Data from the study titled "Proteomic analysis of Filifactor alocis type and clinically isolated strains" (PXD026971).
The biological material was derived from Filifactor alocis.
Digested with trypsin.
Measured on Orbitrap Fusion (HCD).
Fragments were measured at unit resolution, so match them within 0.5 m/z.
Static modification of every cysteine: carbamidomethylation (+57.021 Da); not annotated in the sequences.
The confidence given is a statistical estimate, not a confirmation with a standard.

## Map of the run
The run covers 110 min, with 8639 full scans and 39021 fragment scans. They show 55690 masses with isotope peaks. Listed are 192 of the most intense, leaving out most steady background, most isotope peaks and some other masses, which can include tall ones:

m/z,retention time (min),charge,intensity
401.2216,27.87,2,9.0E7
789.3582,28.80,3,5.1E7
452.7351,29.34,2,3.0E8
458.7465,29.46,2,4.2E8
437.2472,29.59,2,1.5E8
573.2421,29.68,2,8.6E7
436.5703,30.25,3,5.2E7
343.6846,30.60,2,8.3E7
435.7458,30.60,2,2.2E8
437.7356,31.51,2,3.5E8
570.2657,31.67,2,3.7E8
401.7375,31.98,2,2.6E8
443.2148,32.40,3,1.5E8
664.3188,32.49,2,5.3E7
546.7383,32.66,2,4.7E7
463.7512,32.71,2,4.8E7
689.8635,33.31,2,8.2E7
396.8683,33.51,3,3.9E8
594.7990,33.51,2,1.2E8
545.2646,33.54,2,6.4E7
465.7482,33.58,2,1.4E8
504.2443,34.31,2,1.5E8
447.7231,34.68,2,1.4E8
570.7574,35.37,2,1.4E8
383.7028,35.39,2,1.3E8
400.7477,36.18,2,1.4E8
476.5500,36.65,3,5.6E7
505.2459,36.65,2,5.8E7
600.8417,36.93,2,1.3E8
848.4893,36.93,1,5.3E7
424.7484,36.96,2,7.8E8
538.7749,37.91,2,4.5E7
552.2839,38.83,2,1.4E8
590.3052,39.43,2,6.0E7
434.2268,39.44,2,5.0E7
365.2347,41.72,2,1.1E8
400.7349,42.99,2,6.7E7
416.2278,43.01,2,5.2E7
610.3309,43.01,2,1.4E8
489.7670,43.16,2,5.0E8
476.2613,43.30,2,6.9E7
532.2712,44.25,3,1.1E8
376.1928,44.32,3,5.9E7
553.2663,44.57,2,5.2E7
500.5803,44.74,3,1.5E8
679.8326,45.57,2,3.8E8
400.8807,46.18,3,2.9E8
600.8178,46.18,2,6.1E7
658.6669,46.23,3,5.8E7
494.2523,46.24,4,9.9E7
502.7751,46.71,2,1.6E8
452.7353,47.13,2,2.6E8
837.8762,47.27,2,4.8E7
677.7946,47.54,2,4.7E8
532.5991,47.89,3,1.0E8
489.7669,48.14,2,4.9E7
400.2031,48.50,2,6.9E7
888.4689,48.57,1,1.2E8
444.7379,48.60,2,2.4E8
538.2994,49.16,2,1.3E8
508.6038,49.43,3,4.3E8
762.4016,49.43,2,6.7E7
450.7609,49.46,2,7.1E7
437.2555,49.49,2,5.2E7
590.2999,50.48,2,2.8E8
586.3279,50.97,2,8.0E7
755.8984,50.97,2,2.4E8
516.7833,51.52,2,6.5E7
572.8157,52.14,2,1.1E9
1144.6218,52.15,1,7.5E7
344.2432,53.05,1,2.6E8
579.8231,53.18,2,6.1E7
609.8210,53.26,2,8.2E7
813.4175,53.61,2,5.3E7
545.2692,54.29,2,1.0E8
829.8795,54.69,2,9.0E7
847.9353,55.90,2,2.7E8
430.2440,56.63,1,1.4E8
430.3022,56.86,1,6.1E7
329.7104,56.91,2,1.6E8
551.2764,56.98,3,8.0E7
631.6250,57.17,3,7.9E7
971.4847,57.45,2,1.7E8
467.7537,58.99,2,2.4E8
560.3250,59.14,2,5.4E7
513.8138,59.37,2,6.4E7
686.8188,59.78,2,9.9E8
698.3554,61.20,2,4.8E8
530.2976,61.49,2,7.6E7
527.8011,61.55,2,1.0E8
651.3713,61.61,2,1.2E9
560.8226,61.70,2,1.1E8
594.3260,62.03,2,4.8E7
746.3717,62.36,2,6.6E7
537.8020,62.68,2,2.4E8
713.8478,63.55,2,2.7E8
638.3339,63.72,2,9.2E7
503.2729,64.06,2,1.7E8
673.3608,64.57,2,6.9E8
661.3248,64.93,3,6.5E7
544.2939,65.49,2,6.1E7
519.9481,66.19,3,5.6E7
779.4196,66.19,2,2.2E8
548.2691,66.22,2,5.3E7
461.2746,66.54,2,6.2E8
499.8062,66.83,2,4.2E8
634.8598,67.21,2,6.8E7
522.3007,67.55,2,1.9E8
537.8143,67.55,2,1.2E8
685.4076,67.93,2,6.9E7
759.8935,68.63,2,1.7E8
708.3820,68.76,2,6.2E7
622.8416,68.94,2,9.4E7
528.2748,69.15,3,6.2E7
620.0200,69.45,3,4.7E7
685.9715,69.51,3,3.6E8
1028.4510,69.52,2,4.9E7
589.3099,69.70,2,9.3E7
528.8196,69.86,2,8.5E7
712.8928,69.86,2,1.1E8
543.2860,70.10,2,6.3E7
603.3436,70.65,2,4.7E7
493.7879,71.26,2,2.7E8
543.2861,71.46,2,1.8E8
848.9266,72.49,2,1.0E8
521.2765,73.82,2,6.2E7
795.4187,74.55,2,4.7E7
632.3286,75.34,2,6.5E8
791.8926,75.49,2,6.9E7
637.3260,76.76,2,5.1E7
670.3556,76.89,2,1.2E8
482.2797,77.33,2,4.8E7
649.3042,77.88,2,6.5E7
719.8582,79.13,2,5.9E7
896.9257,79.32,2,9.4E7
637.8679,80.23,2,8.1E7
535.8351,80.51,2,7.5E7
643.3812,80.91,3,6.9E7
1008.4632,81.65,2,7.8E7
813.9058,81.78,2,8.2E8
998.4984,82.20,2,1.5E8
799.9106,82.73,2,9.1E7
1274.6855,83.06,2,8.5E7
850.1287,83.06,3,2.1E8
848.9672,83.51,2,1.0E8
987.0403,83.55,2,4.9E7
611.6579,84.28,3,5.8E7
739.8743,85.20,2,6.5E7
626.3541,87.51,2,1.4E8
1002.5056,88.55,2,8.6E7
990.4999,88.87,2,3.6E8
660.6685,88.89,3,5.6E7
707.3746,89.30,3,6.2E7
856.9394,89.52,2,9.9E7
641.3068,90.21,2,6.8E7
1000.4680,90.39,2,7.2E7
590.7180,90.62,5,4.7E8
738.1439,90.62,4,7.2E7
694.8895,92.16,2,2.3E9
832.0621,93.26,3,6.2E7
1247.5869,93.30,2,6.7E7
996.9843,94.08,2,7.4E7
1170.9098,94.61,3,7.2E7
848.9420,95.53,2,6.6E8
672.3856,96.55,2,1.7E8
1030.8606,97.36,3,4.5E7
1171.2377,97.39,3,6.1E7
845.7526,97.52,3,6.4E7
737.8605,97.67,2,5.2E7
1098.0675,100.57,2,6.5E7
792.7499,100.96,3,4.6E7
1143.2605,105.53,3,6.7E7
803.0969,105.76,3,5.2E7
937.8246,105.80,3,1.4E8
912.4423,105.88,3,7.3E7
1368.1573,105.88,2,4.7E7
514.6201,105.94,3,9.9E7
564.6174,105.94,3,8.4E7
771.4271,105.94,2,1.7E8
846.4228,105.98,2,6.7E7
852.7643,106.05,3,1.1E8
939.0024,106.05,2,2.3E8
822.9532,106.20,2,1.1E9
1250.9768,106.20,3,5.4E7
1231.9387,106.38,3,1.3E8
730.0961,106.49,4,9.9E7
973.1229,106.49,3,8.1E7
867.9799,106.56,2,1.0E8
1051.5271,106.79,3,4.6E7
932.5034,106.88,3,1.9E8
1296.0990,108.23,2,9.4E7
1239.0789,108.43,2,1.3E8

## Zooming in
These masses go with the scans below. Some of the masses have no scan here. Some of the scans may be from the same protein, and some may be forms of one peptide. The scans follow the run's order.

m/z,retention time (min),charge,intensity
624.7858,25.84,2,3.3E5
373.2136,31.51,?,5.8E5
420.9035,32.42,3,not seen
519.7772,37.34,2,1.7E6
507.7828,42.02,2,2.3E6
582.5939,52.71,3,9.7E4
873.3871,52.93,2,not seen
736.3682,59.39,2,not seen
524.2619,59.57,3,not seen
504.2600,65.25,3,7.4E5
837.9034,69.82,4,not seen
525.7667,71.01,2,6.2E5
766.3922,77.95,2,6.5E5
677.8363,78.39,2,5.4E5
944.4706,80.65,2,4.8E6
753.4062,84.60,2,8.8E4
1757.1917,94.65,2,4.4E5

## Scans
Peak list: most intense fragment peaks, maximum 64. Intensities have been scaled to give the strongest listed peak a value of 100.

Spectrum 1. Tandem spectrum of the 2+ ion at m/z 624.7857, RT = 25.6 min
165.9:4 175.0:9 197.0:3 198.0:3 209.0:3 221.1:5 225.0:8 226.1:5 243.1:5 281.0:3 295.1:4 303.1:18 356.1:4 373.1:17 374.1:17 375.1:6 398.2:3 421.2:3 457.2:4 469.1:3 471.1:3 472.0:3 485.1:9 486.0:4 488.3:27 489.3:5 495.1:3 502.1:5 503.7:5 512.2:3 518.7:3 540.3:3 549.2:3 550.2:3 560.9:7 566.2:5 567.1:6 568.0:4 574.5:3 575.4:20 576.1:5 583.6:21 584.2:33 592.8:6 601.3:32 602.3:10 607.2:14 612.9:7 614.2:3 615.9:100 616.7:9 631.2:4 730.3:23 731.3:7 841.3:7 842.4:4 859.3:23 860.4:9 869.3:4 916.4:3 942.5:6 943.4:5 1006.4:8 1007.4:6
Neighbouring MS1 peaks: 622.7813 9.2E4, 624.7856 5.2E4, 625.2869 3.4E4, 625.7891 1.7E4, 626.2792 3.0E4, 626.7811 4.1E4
Shortlist:
1. QNM(+15.99)EELNAGAR - 99%
Source protein: Cysteine--tRNA ligase (cysS, D6GRR5)
Labelled peaks: 175.0 (y1); 225.0 (b2-H2O); 243.1 (b2); 303.1 (y3); 356.1 (y4-H2O); 373.1 (b3-NH3); 374.1 (y4); 375.1 (y4+i); 488.3 (y5); 489.3 (y5+i); 502.1 (b4-NH3); 503.7 (y9^2); 584.2 (y6-NH3); 601.3 (y6); 602.3 (y6+i); 615.9 (prec-H2O^2); 631.2 (b5-NH3); 730.3 (y7); 731.3 (y7+i); 841.3 (y8-H2O); 859.3 (y8); 860.4 (y8+i); 1006.4 (y9); 1007.4 (y9+i)

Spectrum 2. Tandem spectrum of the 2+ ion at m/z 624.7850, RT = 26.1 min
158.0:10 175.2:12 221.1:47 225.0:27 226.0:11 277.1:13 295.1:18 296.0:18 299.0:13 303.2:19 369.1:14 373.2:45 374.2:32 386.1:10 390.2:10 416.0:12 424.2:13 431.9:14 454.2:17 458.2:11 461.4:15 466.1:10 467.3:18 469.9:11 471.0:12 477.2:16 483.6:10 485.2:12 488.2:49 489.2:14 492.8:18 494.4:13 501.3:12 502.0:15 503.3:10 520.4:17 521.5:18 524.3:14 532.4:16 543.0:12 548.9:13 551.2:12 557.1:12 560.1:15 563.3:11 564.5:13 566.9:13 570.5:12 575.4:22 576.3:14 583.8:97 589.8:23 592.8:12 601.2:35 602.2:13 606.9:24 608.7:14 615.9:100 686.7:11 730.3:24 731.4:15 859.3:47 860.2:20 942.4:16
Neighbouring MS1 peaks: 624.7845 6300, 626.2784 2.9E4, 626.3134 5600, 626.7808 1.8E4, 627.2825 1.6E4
The same precursor as scan 1 and at about the same time. Shared peaks include that scan's y1, y3, y4, y5, y6, y7 and y8.
Shortlist:
1. QNM(+15.99)EELNAGAR - 99%
Source protein: Cysteine--tRNA ligase (cysS, D6GRR5)
Labelled peaks: 158.0 (y1-NH3); 175.2 (y1); 225.0 (b2-H2O); 303.2 (y3); 374.2 (y4); 390.2 (b3); 488.2 (y5); 489.2 (y5+i); 502.0 (b4-NH3); 601.2 (y6); 602.2 (y6+i); 615.9 (prec-H2O^2); 730.3 (y7); 731.4 (y7+i); 859.3 (y8); 860.2 (y8+i)

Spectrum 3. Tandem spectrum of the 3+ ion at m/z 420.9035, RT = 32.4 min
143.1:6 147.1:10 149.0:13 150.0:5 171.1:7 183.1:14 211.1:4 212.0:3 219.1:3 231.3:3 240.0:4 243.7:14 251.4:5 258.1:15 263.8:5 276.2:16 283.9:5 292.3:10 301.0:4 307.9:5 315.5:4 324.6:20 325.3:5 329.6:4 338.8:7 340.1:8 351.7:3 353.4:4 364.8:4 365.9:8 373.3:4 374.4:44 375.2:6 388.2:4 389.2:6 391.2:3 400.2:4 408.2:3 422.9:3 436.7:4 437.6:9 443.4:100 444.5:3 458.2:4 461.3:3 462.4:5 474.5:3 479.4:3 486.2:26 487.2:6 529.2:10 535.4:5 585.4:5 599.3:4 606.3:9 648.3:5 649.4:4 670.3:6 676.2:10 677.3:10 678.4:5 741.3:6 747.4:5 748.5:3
Shortlist:
1. RKDEFVPIEK - 99%
Source protein: Cysteine--tRNA ligase (cysS, D6GRR5)
Labelled peaks: 147.1 (y1); 243.7 (y4^2); 258.1 (y2-H2O); 276.2 (y2); 389.2 (y3); 400.2 (b3); 436.7 (b7^2); 486.2 (y4); 487.2 (y4+i); 529.2 (b4); 676.2 (b5)

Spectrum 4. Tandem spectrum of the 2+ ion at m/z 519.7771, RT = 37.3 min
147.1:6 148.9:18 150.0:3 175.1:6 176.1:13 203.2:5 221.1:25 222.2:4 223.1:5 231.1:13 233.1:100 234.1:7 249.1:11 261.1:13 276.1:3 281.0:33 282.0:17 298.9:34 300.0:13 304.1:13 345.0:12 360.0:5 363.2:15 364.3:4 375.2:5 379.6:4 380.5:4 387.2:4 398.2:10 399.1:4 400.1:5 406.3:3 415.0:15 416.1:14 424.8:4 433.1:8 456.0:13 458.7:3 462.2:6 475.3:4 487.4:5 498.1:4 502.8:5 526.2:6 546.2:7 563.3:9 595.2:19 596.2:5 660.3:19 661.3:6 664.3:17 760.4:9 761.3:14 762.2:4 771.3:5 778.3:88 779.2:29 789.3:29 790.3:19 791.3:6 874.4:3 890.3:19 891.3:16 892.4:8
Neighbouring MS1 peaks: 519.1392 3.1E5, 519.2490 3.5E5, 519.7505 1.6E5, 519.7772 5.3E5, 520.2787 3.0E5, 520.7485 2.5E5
Shortlist:
1. FINTTVSEK - 99%
Source protein: Cysteine--tRNA ligase (cysS, D6GRR5)
Labelled peaks: 147.1 (y1); 233.1 (a2); 261.1 (b2); 276.1 (y2); 363.2 (y3); 364.3 (y3+i); 375.2 (b3); 462.2 (y4); 546.2 (y5-NH3); 563.3 (y5); 664.3 (y6); 760.4 (y7-H2O); 761.3 (y7-NH3); 762.2 (y7-NH3+i); 778.3 (y7); 779.2 (y7+i); 892.4 (b8)

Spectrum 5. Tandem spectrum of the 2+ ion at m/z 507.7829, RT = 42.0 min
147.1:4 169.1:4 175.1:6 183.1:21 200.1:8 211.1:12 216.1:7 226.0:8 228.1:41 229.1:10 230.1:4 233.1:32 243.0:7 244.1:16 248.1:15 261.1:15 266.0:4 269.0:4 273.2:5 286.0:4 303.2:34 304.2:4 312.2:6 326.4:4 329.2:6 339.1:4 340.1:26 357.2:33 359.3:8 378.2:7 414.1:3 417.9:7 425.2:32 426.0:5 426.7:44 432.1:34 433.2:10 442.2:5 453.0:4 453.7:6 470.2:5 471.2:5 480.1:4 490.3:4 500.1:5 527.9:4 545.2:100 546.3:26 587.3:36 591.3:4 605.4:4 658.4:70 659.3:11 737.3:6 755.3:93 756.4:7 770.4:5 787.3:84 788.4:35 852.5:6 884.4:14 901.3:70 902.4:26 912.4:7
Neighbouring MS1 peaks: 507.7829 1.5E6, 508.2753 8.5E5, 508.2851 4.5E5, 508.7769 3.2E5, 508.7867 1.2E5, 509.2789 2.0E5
Shortlist:
1. INELIEQR - 99%
Source protein: Cysteine--tRNA ligase (cysS, D6GRR5)
Labelled peaks: 175.1 (y1); 200.1 (a2); 211.1 (b2-NH3); 228.1 (b2); 273.2 (y4^2); 286.0 (y2-NH3); 303.2 (y2); 329.2 (a3); 339.1 (b3-H2O); 340.1 (b3-NH3); 357.2 (b3); 414.1 (y3-H2O); 432.1 (y3); 433.2 (y3+i); 470.2 (b4); 545.2 (y4); 546.3 (y4+i); 658.4 (y5); 659.3 (y5+i); 770.4 (y6-NH3); 787.3 (y6); 788.4 (y6+i); 884.4 (y7-NH3); 901.3 (y7); 902.4 (y7+i)

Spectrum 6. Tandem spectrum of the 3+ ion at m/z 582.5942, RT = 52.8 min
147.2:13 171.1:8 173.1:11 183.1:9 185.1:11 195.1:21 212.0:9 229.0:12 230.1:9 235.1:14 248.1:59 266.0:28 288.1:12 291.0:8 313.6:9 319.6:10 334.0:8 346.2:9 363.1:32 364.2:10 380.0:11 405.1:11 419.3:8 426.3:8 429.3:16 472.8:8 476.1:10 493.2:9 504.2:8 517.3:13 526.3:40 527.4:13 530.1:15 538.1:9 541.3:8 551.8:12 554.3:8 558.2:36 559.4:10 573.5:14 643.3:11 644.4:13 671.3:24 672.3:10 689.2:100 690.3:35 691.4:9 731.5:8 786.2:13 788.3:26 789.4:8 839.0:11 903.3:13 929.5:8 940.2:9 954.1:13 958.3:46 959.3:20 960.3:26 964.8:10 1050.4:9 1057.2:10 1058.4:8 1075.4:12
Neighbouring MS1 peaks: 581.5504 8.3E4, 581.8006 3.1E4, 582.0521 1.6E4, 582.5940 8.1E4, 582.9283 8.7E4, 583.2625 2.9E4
Shortlist:
1. GHAYEIDGDVYYDTK - 99%
Source protein: Cysteine--tRNA ligase (cysS, D6GRR5)
Labelled peaks: 147.2 (y1); 195.1 (b2); 248.1 (y2); 266.0 (b3); 363.1 (y3); 364.2 (y3+i); 526.3 (y4); 527.4 (y4+i); 538.1 (y9^2); 558.2 (b5); 559.4 (b5+i); 671.3 (b6); 672.3 (b6+i); 689.2 (y5); 690.3 (y5+i); 786.2 (b7); 788.3 (y6); 789.4 (y6+i); 903.3 (y7); 958.3 (b9); 959.3 (b9+i); 960.3 (y8); 1075.4 (y9)

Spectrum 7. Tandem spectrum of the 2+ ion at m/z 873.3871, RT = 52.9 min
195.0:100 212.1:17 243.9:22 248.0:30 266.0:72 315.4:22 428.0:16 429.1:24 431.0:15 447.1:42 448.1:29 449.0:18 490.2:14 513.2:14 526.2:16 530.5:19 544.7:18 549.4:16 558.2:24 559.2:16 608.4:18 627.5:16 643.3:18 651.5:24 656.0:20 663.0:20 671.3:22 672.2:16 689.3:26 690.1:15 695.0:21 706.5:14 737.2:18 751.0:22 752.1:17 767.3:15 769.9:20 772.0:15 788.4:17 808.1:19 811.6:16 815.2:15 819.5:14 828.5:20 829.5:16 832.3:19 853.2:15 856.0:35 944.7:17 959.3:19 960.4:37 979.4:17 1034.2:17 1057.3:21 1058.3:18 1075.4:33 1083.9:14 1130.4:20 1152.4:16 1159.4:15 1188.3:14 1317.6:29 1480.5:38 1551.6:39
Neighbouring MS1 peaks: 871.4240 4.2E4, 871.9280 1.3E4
Same neutral mass as scan 6, in a different charge state and at about the same time. Recurring here: scan 6's b3, b5, b6, y4, y5, y6, y8 and y9.
Shortlist:
1. GHAYEIDGDVYYDTK - 99%
Source protein: Cysteine--tRNA ligase (cysS, D6GRR5)
Labelled peaks: 195.0 (b2); 248.0 (b3-H2O or y2); 266.0 (b3); 429.1 (b4); 526.2 (y4); 558.2 (b5); 643.3 (a6); 671.3 (b6); 689.3 (y5); 788.4 (y6); 960.4 (y8); 1057.3 (b10); 1058.3 (b10+i); 1075.4 (y9); 1317.6 (y11); 1480.5 (y12); 1551.6 (y13)

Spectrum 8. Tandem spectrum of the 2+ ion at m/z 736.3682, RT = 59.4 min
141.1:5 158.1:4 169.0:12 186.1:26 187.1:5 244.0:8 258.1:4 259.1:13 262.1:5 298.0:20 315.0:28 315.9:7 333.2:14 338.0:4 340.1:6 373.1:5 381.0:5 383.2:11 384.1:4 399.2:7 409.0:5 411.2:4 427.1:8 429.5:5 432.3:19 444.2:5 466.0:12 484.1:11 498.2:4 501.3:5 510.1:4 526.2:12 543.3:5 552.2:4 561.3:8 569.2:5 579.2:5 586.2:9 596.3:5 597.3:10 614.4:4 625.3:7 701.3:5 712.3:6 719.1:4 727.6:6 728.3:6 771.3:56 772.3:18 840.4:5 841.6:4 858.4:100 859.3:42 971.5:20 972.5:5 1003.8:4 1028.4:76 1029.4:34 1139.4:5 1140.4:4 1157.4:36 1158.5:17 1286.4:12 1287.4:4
Shortlist:
1. ANEEGISPLEVADK - 99%
Source protein: Cysteine--tRNA ligase (cysS, D6GRR5)
Labelled peaks: 158.1 (a2); 169.0 (b2-NH3); 186.1 (b2); 244.0 (y2-H2O); 262.1 (y2); 298.0 (b3-NH3); 315.0 (b3); 333.2 (y3); 427.1 (b4-NH3); 432.3 (y4); 444.2 (b4); 484.1 (b5-NH3); 501.3 (b5); 543.3 (y5-H2O); 561.3 (y5); 579.2 (y11^2); 586.2 (a6); 596.3 (b6-H2O); 597.3 (b6-NH3); 614.4 (b6); 701.3 (b7); 771.3 (y7); 772.3 (y7+i); 840.4 (y8-H2O); 858.4 (y8); 859.3 (y8+i); 971.5 (y9); 972.5 (y9+i); 1028.4 (y10); 1029.4 (y10+i); 1157.4 (y11); 1158.5 (y11+i); 1286.4 (y12); 1287.4 (y12+i)

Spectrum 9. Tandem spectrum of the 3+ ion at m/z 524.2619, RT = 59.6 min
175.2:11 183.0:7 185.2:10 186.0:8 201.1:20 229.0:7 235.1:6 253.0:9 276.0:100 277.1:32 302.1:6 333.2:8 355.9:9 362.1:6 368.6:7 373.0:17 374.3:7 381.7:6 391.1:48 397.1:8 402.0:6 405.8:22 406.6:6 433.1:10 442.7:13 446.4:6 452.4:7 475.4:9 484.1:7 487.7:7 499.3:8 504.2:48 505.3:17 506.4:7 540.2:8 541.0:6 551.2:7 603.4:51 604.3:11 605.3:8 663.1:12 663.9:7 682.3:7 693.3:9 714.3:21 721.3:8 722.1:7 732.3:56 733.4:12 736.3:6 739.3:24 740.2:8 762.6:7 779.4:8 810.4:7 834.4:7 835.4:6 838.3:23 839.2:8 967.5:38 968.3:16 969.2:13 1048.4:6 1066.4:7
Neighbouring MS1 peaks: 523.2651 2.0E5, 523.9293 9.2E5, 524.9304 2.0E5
Shortlist:
1. GQLHDMGVEVLDTR isolated at M+1 - 99%
Source protein: Cysteine--tRNA ligase (cysS, D6GRR5)
Labelled peaks: 175.2 (y1); 276.0 (y2); 391.1 (y3); 475.4 (b9-H2O^2); 484.1 (b9^2); 504.2 (y4); 505.3 (y4+i); 551.2 (b5); 603.4 (y5); 604.3 (y5+i); 682.3 (b6); 693.3 (y12^2); 714.3 (y6-H2O); 721.3 (b7-H2O); 732.3 (y6); 733.4 (y6+i); 739.3 (b7); 740.2 (b7+i); 838.3 (b8); 839.2 (b8+i); 967.5 (b9); 968.3 (b9+i); 1066.4 (b10)

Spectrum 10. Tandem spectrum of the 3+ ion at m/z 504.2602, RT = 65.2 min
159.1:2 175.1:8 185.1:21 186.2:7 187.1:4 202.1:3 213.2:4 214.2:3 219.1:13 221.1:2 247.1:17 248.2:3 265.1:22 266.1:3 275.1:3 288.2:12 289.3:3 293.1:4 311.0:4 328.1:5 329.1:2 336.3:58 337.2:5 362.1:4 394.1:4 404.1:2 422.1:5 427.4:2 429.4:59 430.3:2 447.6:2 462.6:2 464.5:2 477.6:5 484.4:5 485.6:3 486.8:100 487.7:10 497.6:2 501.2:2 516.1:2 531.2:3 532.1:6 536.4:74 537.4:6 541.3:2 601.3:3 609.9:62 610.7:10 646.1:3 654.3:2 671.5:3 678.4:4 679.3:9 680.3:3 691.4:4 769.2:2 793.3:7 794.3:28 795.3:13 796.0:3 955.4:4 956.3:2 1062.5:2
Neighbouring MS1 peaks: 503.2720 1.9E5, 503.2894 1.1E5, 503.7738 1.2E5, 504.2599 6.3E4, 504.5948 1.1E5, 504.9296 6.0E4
Shortlist:
1. EYFVDADGLGIRR - 99%
Source protein: Cysteine--tRNA ligase (cysS, D6GRR5)
Labelled peaks: 175.1 (y1); 265.1 (a2); 275.1 (b2-H2O); 293.1 (b2); 336.3 (y6^2); 422.1 (b3-H2O); 429.4 (y8^2); 486.8 (y9^2); 501.2 (y4); 536.4 (y10^2); 609.9 (y11^2); 654.3 (b5); 671.5 (y6); 691.4 (y12^2)

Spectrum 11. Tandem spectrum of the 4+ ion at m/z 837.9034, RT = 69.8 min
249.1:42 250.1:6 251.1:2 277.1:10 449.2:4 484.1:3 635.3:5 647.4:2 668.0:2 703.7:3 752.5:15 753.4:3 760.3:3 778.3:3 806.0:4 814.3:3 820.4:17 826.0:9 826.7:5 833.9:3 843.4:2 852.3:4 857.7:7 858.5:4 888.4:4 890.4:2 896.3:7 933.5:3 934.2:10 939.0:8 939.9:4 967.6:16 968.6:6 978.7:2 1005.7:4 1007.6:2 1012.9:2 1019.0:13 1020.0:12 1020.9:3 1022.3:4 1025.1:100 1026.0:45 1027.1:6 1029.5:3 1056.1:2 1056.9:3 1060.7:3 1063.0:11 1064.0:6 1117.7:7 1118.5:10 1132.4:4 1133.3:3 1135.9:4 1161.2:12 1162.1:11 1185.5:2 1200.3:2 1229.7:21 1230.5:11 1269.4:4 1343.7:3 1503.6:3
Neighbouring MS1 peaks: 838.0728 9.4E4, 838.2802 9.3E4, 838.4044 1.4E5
Shortlist:
1. YLGDTIDIHSGGQDLIFPHHENEIAQSEGR - 99%
Source protein: Cysteine--tRNA ligase (cysS, D6GRR5)
Labelled peaks: 249.1 (a2); 277.1 (b2); 449.2 (b4); 647.4 (y6); 752.5 (y13^2); 778.3 (b7); 820.4 (y22^3); 826.0 (y14^2); 934.2 (y25^3); 939.0 (y16^2); 967.6 (y26^3); 1019.0 (y28-H2O^3); 1025.1 (y28^3); 1060.7 (y18^2); 1063.0 (y29^3); 1117.7 (y20^2); 1132.4 (y10); 1161.2 (y21^2); 1229.7 (y22^2 or b12); 1269.4 (y11); 1343.7 (y24^2); 1503.6 (y13)

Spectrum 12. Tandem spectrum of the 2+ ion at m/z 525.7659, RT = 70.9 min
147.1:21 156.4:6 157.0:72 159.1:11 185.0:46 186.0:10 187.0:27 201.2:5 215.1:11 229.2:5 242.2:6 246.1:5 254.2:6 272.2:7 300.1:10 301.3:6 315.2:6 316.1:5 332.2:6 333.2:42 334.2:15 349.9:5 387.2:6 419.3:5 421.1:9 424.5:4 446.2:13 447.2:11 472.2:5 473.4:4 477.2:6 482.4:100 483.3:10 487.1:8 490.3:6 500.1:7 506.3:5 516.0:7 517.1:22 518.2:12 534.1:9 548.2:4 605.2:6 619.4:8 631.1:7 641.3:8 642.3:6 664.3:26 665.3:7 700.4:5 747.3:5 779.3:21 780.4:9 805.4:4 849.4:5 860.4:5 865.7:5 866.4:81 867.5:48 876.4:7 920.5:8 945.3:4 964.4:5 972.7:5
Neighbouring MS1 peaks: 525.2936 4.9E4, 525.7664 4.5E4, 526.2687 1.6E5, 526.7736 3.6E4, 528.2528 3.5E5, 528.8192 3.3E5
Shortlist:
1. SPSDFALWK - 99%
Source protein: Cysteine--tRNA ligase (cysS, D6GRR5)
Labelled peaks: 147.1 (y1); 157.0 (a2); 159.1 (imm(W)); 185.0 (b2); 254.2 (b3-H2O); 315.2 (y2-H2O); 333.2 (y2); 387.2 (b4); 446.2 (y3); 482.4 (y8^2); 534.1 (b5); 605.2 (b6); 664.3 (y5); 665.3 (y5+i); 700.4 (b7-H2O); 779.3 (y6); 780.4 (y6+i); 849.4 (y7-NH3); 866.4 (y7); 867.5 (y7+i); 945.3 (y8-H2O)

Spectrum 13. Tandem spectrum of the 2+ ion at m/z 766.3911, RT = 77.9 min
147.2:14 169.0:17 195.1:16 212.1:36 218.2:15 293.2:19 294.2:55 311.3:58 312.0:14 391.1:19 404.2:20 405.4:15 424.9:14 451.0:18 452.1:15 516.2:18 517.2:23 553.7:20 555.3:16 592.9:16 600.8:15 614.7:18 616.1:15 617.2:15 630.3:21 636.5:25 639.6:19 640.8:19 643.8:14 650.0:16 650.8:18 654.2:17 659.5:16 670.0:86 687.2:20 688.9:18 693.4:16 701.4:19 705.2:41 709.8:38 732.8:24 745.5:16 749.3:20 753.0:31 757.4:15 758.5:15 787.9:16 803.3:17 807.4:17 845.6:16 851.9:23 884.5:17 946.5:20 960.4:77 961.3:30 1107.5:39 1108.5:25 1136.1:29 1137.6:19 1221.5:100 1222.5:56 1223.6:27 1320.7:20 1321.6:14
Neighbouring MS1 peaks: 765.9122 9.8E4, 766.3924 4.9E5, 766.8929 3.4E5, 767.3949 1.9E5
Shortlist:
1. NPVNFSQDLLDAAK - 99%
Source protein: Cysteine--tRNA ligase (cysS, D6GRR5)
Labelled peaks: 147.2 (y1); 195.1 (b2-NH3); 212.1 (b2); 218.2 (y2); 293.2 (b3-H2O); 294.2 (b3-NH3); 311.3 (b3); 404.2 (y4); 424.9 (b4); 517.2 (y5); 555.3 (b5-NH3); 630.3 (y6); 659.5 (b6); 709.8 (y13^2); 745.5 (y7); 757.4 (prec-H2O^2); 960.4 (y9); 961.3 (y9+i); 1107.5 (y10); 1108.5 (y10+i); 1221.5 (y11); 1222.5 (y11+i); 1320.7 (y12); 1321.6 (y12+i)

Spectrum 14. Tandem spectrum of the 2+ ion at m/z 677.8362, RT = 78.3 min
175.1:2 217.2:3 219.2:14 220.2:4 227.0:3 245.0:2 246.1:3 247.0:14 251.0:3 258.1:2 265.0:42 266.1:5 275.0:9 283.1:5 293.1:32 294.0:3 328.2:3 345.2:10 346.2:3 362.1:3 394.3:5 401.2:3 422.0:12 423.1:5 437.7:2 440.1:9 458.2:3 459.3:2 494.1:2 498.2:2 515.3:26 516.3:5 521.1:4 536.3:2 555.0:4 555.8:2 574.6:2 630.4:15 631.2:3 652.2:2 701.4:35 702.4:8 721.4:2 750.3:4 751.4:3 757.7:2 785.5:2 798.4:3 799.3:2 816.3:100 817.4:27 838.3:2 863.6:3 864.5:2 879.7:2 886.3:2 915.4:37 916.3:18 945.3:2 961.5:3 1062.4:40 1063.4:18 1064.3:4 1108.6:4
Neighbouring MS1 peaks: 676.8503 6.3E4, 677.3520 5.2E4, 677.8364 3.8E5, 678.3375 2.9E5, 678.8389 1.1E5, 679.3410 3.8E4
Against scan 10, this peptide measures about 156.10 Da lighter. Recurring here: that scan's b2 and y1. Shifted by that mass: that scan's y4 to 345.2 (y3 here), y6 to 515.3 (y5 here).
Shortlist:
1. EYFVDADGLGIR - 99%
Source protein: Cysteine--tRNA ligase (cysS, D6GRR5)
Labelled peaks: 175.1 (y1); 265.0 (a2); 275.0 (b2-H2O); 293.1 (b2); 328.2 (y3-NH3); 345.2 (y3); 422.0 (b3-H2O); 423.1 (b3-H2O+i); 440.1 (b3); 458.2 (y4); 498.2 (y5-NH3); 515.3 (y5); 516.3 (y5+i); 521.1 (b4-H2O); 630.4 (y6); 701.4 (y7); 702.4 (y7+i); 798.4 (y8-H2O); 816.3 (y8); 817.4 (y8+i); 915.4 (y9); 916.3 (y9+i); 1062.4 (y10); 1063.4 (y10+i)

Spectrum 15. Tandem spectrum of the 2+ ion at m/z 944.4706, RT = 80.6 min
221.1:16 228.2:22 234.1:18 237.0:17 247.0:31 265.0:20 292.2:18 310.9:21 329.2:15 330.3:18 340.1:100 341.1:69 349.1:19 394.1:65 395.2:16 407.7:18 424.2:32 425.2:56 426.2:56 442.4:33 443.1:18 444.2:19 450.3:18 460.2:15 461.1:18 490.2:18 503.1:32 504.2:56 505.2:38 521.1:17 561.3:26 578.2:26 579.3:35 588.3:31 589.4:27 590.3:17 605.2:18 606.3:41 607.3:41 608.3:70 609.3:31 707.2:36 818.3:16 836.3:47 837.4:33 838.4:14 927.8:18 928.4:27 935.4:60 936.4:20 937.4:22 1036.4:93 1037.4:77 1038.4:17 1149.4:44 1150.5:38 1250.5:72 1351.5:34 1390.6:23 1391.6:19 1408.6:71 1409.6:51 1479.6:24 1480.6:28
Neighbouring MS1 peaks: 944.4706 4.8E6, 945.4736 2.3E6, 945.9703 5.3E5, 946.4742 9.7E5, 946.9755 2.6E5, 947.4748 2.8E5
Shortlist: none found

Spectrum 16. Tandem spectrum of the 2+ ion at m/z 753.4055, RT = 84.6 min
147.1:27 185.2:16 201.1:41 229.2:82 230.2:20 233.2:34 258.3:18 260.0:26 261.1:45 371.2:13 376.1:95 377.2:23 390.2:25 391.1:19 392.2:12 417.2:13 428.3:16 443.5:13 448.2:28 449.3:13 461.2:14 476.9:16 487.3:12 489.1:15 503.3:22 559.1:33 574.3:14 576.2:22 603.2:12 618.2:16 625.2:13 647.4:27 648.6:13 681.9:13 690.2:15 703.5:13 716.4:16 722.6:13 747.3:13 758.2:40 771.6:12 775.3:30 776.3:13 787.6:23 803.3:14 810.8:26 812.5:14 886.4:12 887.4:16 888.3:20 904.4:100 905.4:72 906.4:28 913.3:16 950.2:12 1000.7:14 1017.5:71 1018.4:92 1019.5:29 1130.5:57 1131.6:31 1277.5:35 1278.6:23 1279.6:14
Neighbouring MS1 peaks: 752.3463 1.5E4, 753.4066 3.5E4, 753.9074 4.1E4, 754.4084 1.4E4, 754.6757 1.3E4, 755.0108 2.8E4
Shortlist:
1. VEFLLEQAQGMIK - 99%
Source protein: Cysteine--tRNA ligase (cysS, D6GRR5)
Labelled peaks: 147.1 (y1); 201.1 (a2); 229.2 (b2); 260.0 (y2); 376.1 (b3); 377.2 (b3+i); 448.2 (y4); 461.2 (a4); 489.1 (b4); 574.3 (a5); 576.2 (y5); 647.4 (y6); 648.6 (y6+i); 775.3 (y7); 776.3 (y7+i); 886.4 (y8-H2O); 887.4 (y8-NH3); 904.4 (y8); 905.4 (y8+i); 1017.5 (y9); 1130.5 (y10); 1131.6 (y10+i); 1277.5 (y11); 1278.6 (y11+i)

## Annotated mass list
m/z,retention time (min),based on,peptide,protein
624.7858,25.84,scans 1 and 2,QNM(+15.99)EELNAGAR,cysS
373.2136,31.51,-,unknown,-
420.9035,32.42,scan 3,RKDEFVPIEK,cysS
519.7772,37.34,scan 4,FINTTVSEK,cysS
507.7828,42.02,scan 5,INELIEQR,cysS
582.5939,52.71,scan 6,GHAYEIDGDVYYDTK,cysS
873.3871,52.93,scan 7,GHAYEIDGDVYYDTK,cysS
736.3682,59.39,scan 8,ANEEGISPLEVADK,cysS
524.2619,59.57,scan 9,GQLHDMGVEVLDTR isolated at M+1,cysS
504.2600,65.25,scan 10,EYFVDADGLGIRR,cysS
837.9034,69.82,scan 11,YLGDTIDIHSGGQDLIFPHHENEIAQSEGR,cysS
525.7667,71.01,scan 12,SPSDFALWK,cysS
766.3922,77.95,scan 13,NPVNFSQDLLDAAK,cysS
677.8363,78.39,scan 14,EYFVDADGLGIR,cysS
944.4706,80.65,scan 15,unknown,-
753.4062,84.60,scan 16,VEFLLEQAQGMIK,cysS
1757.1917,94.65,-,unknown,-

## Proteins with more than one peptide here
- Scans 1, 2, 3, 4, 5, 6, 7, 8, 9, 10, 11, 12, 13, 14 and 16: 13 peptides of Cysteine--tRNA ligase (cysS, D6GRR5). These scans cover residues 10-19, 77-90, 94-106, 131-145, 156-166, 175-183, 214-243, 298-311, 324-336, 376-384, 420-427 and 444-457 of its 466 residues.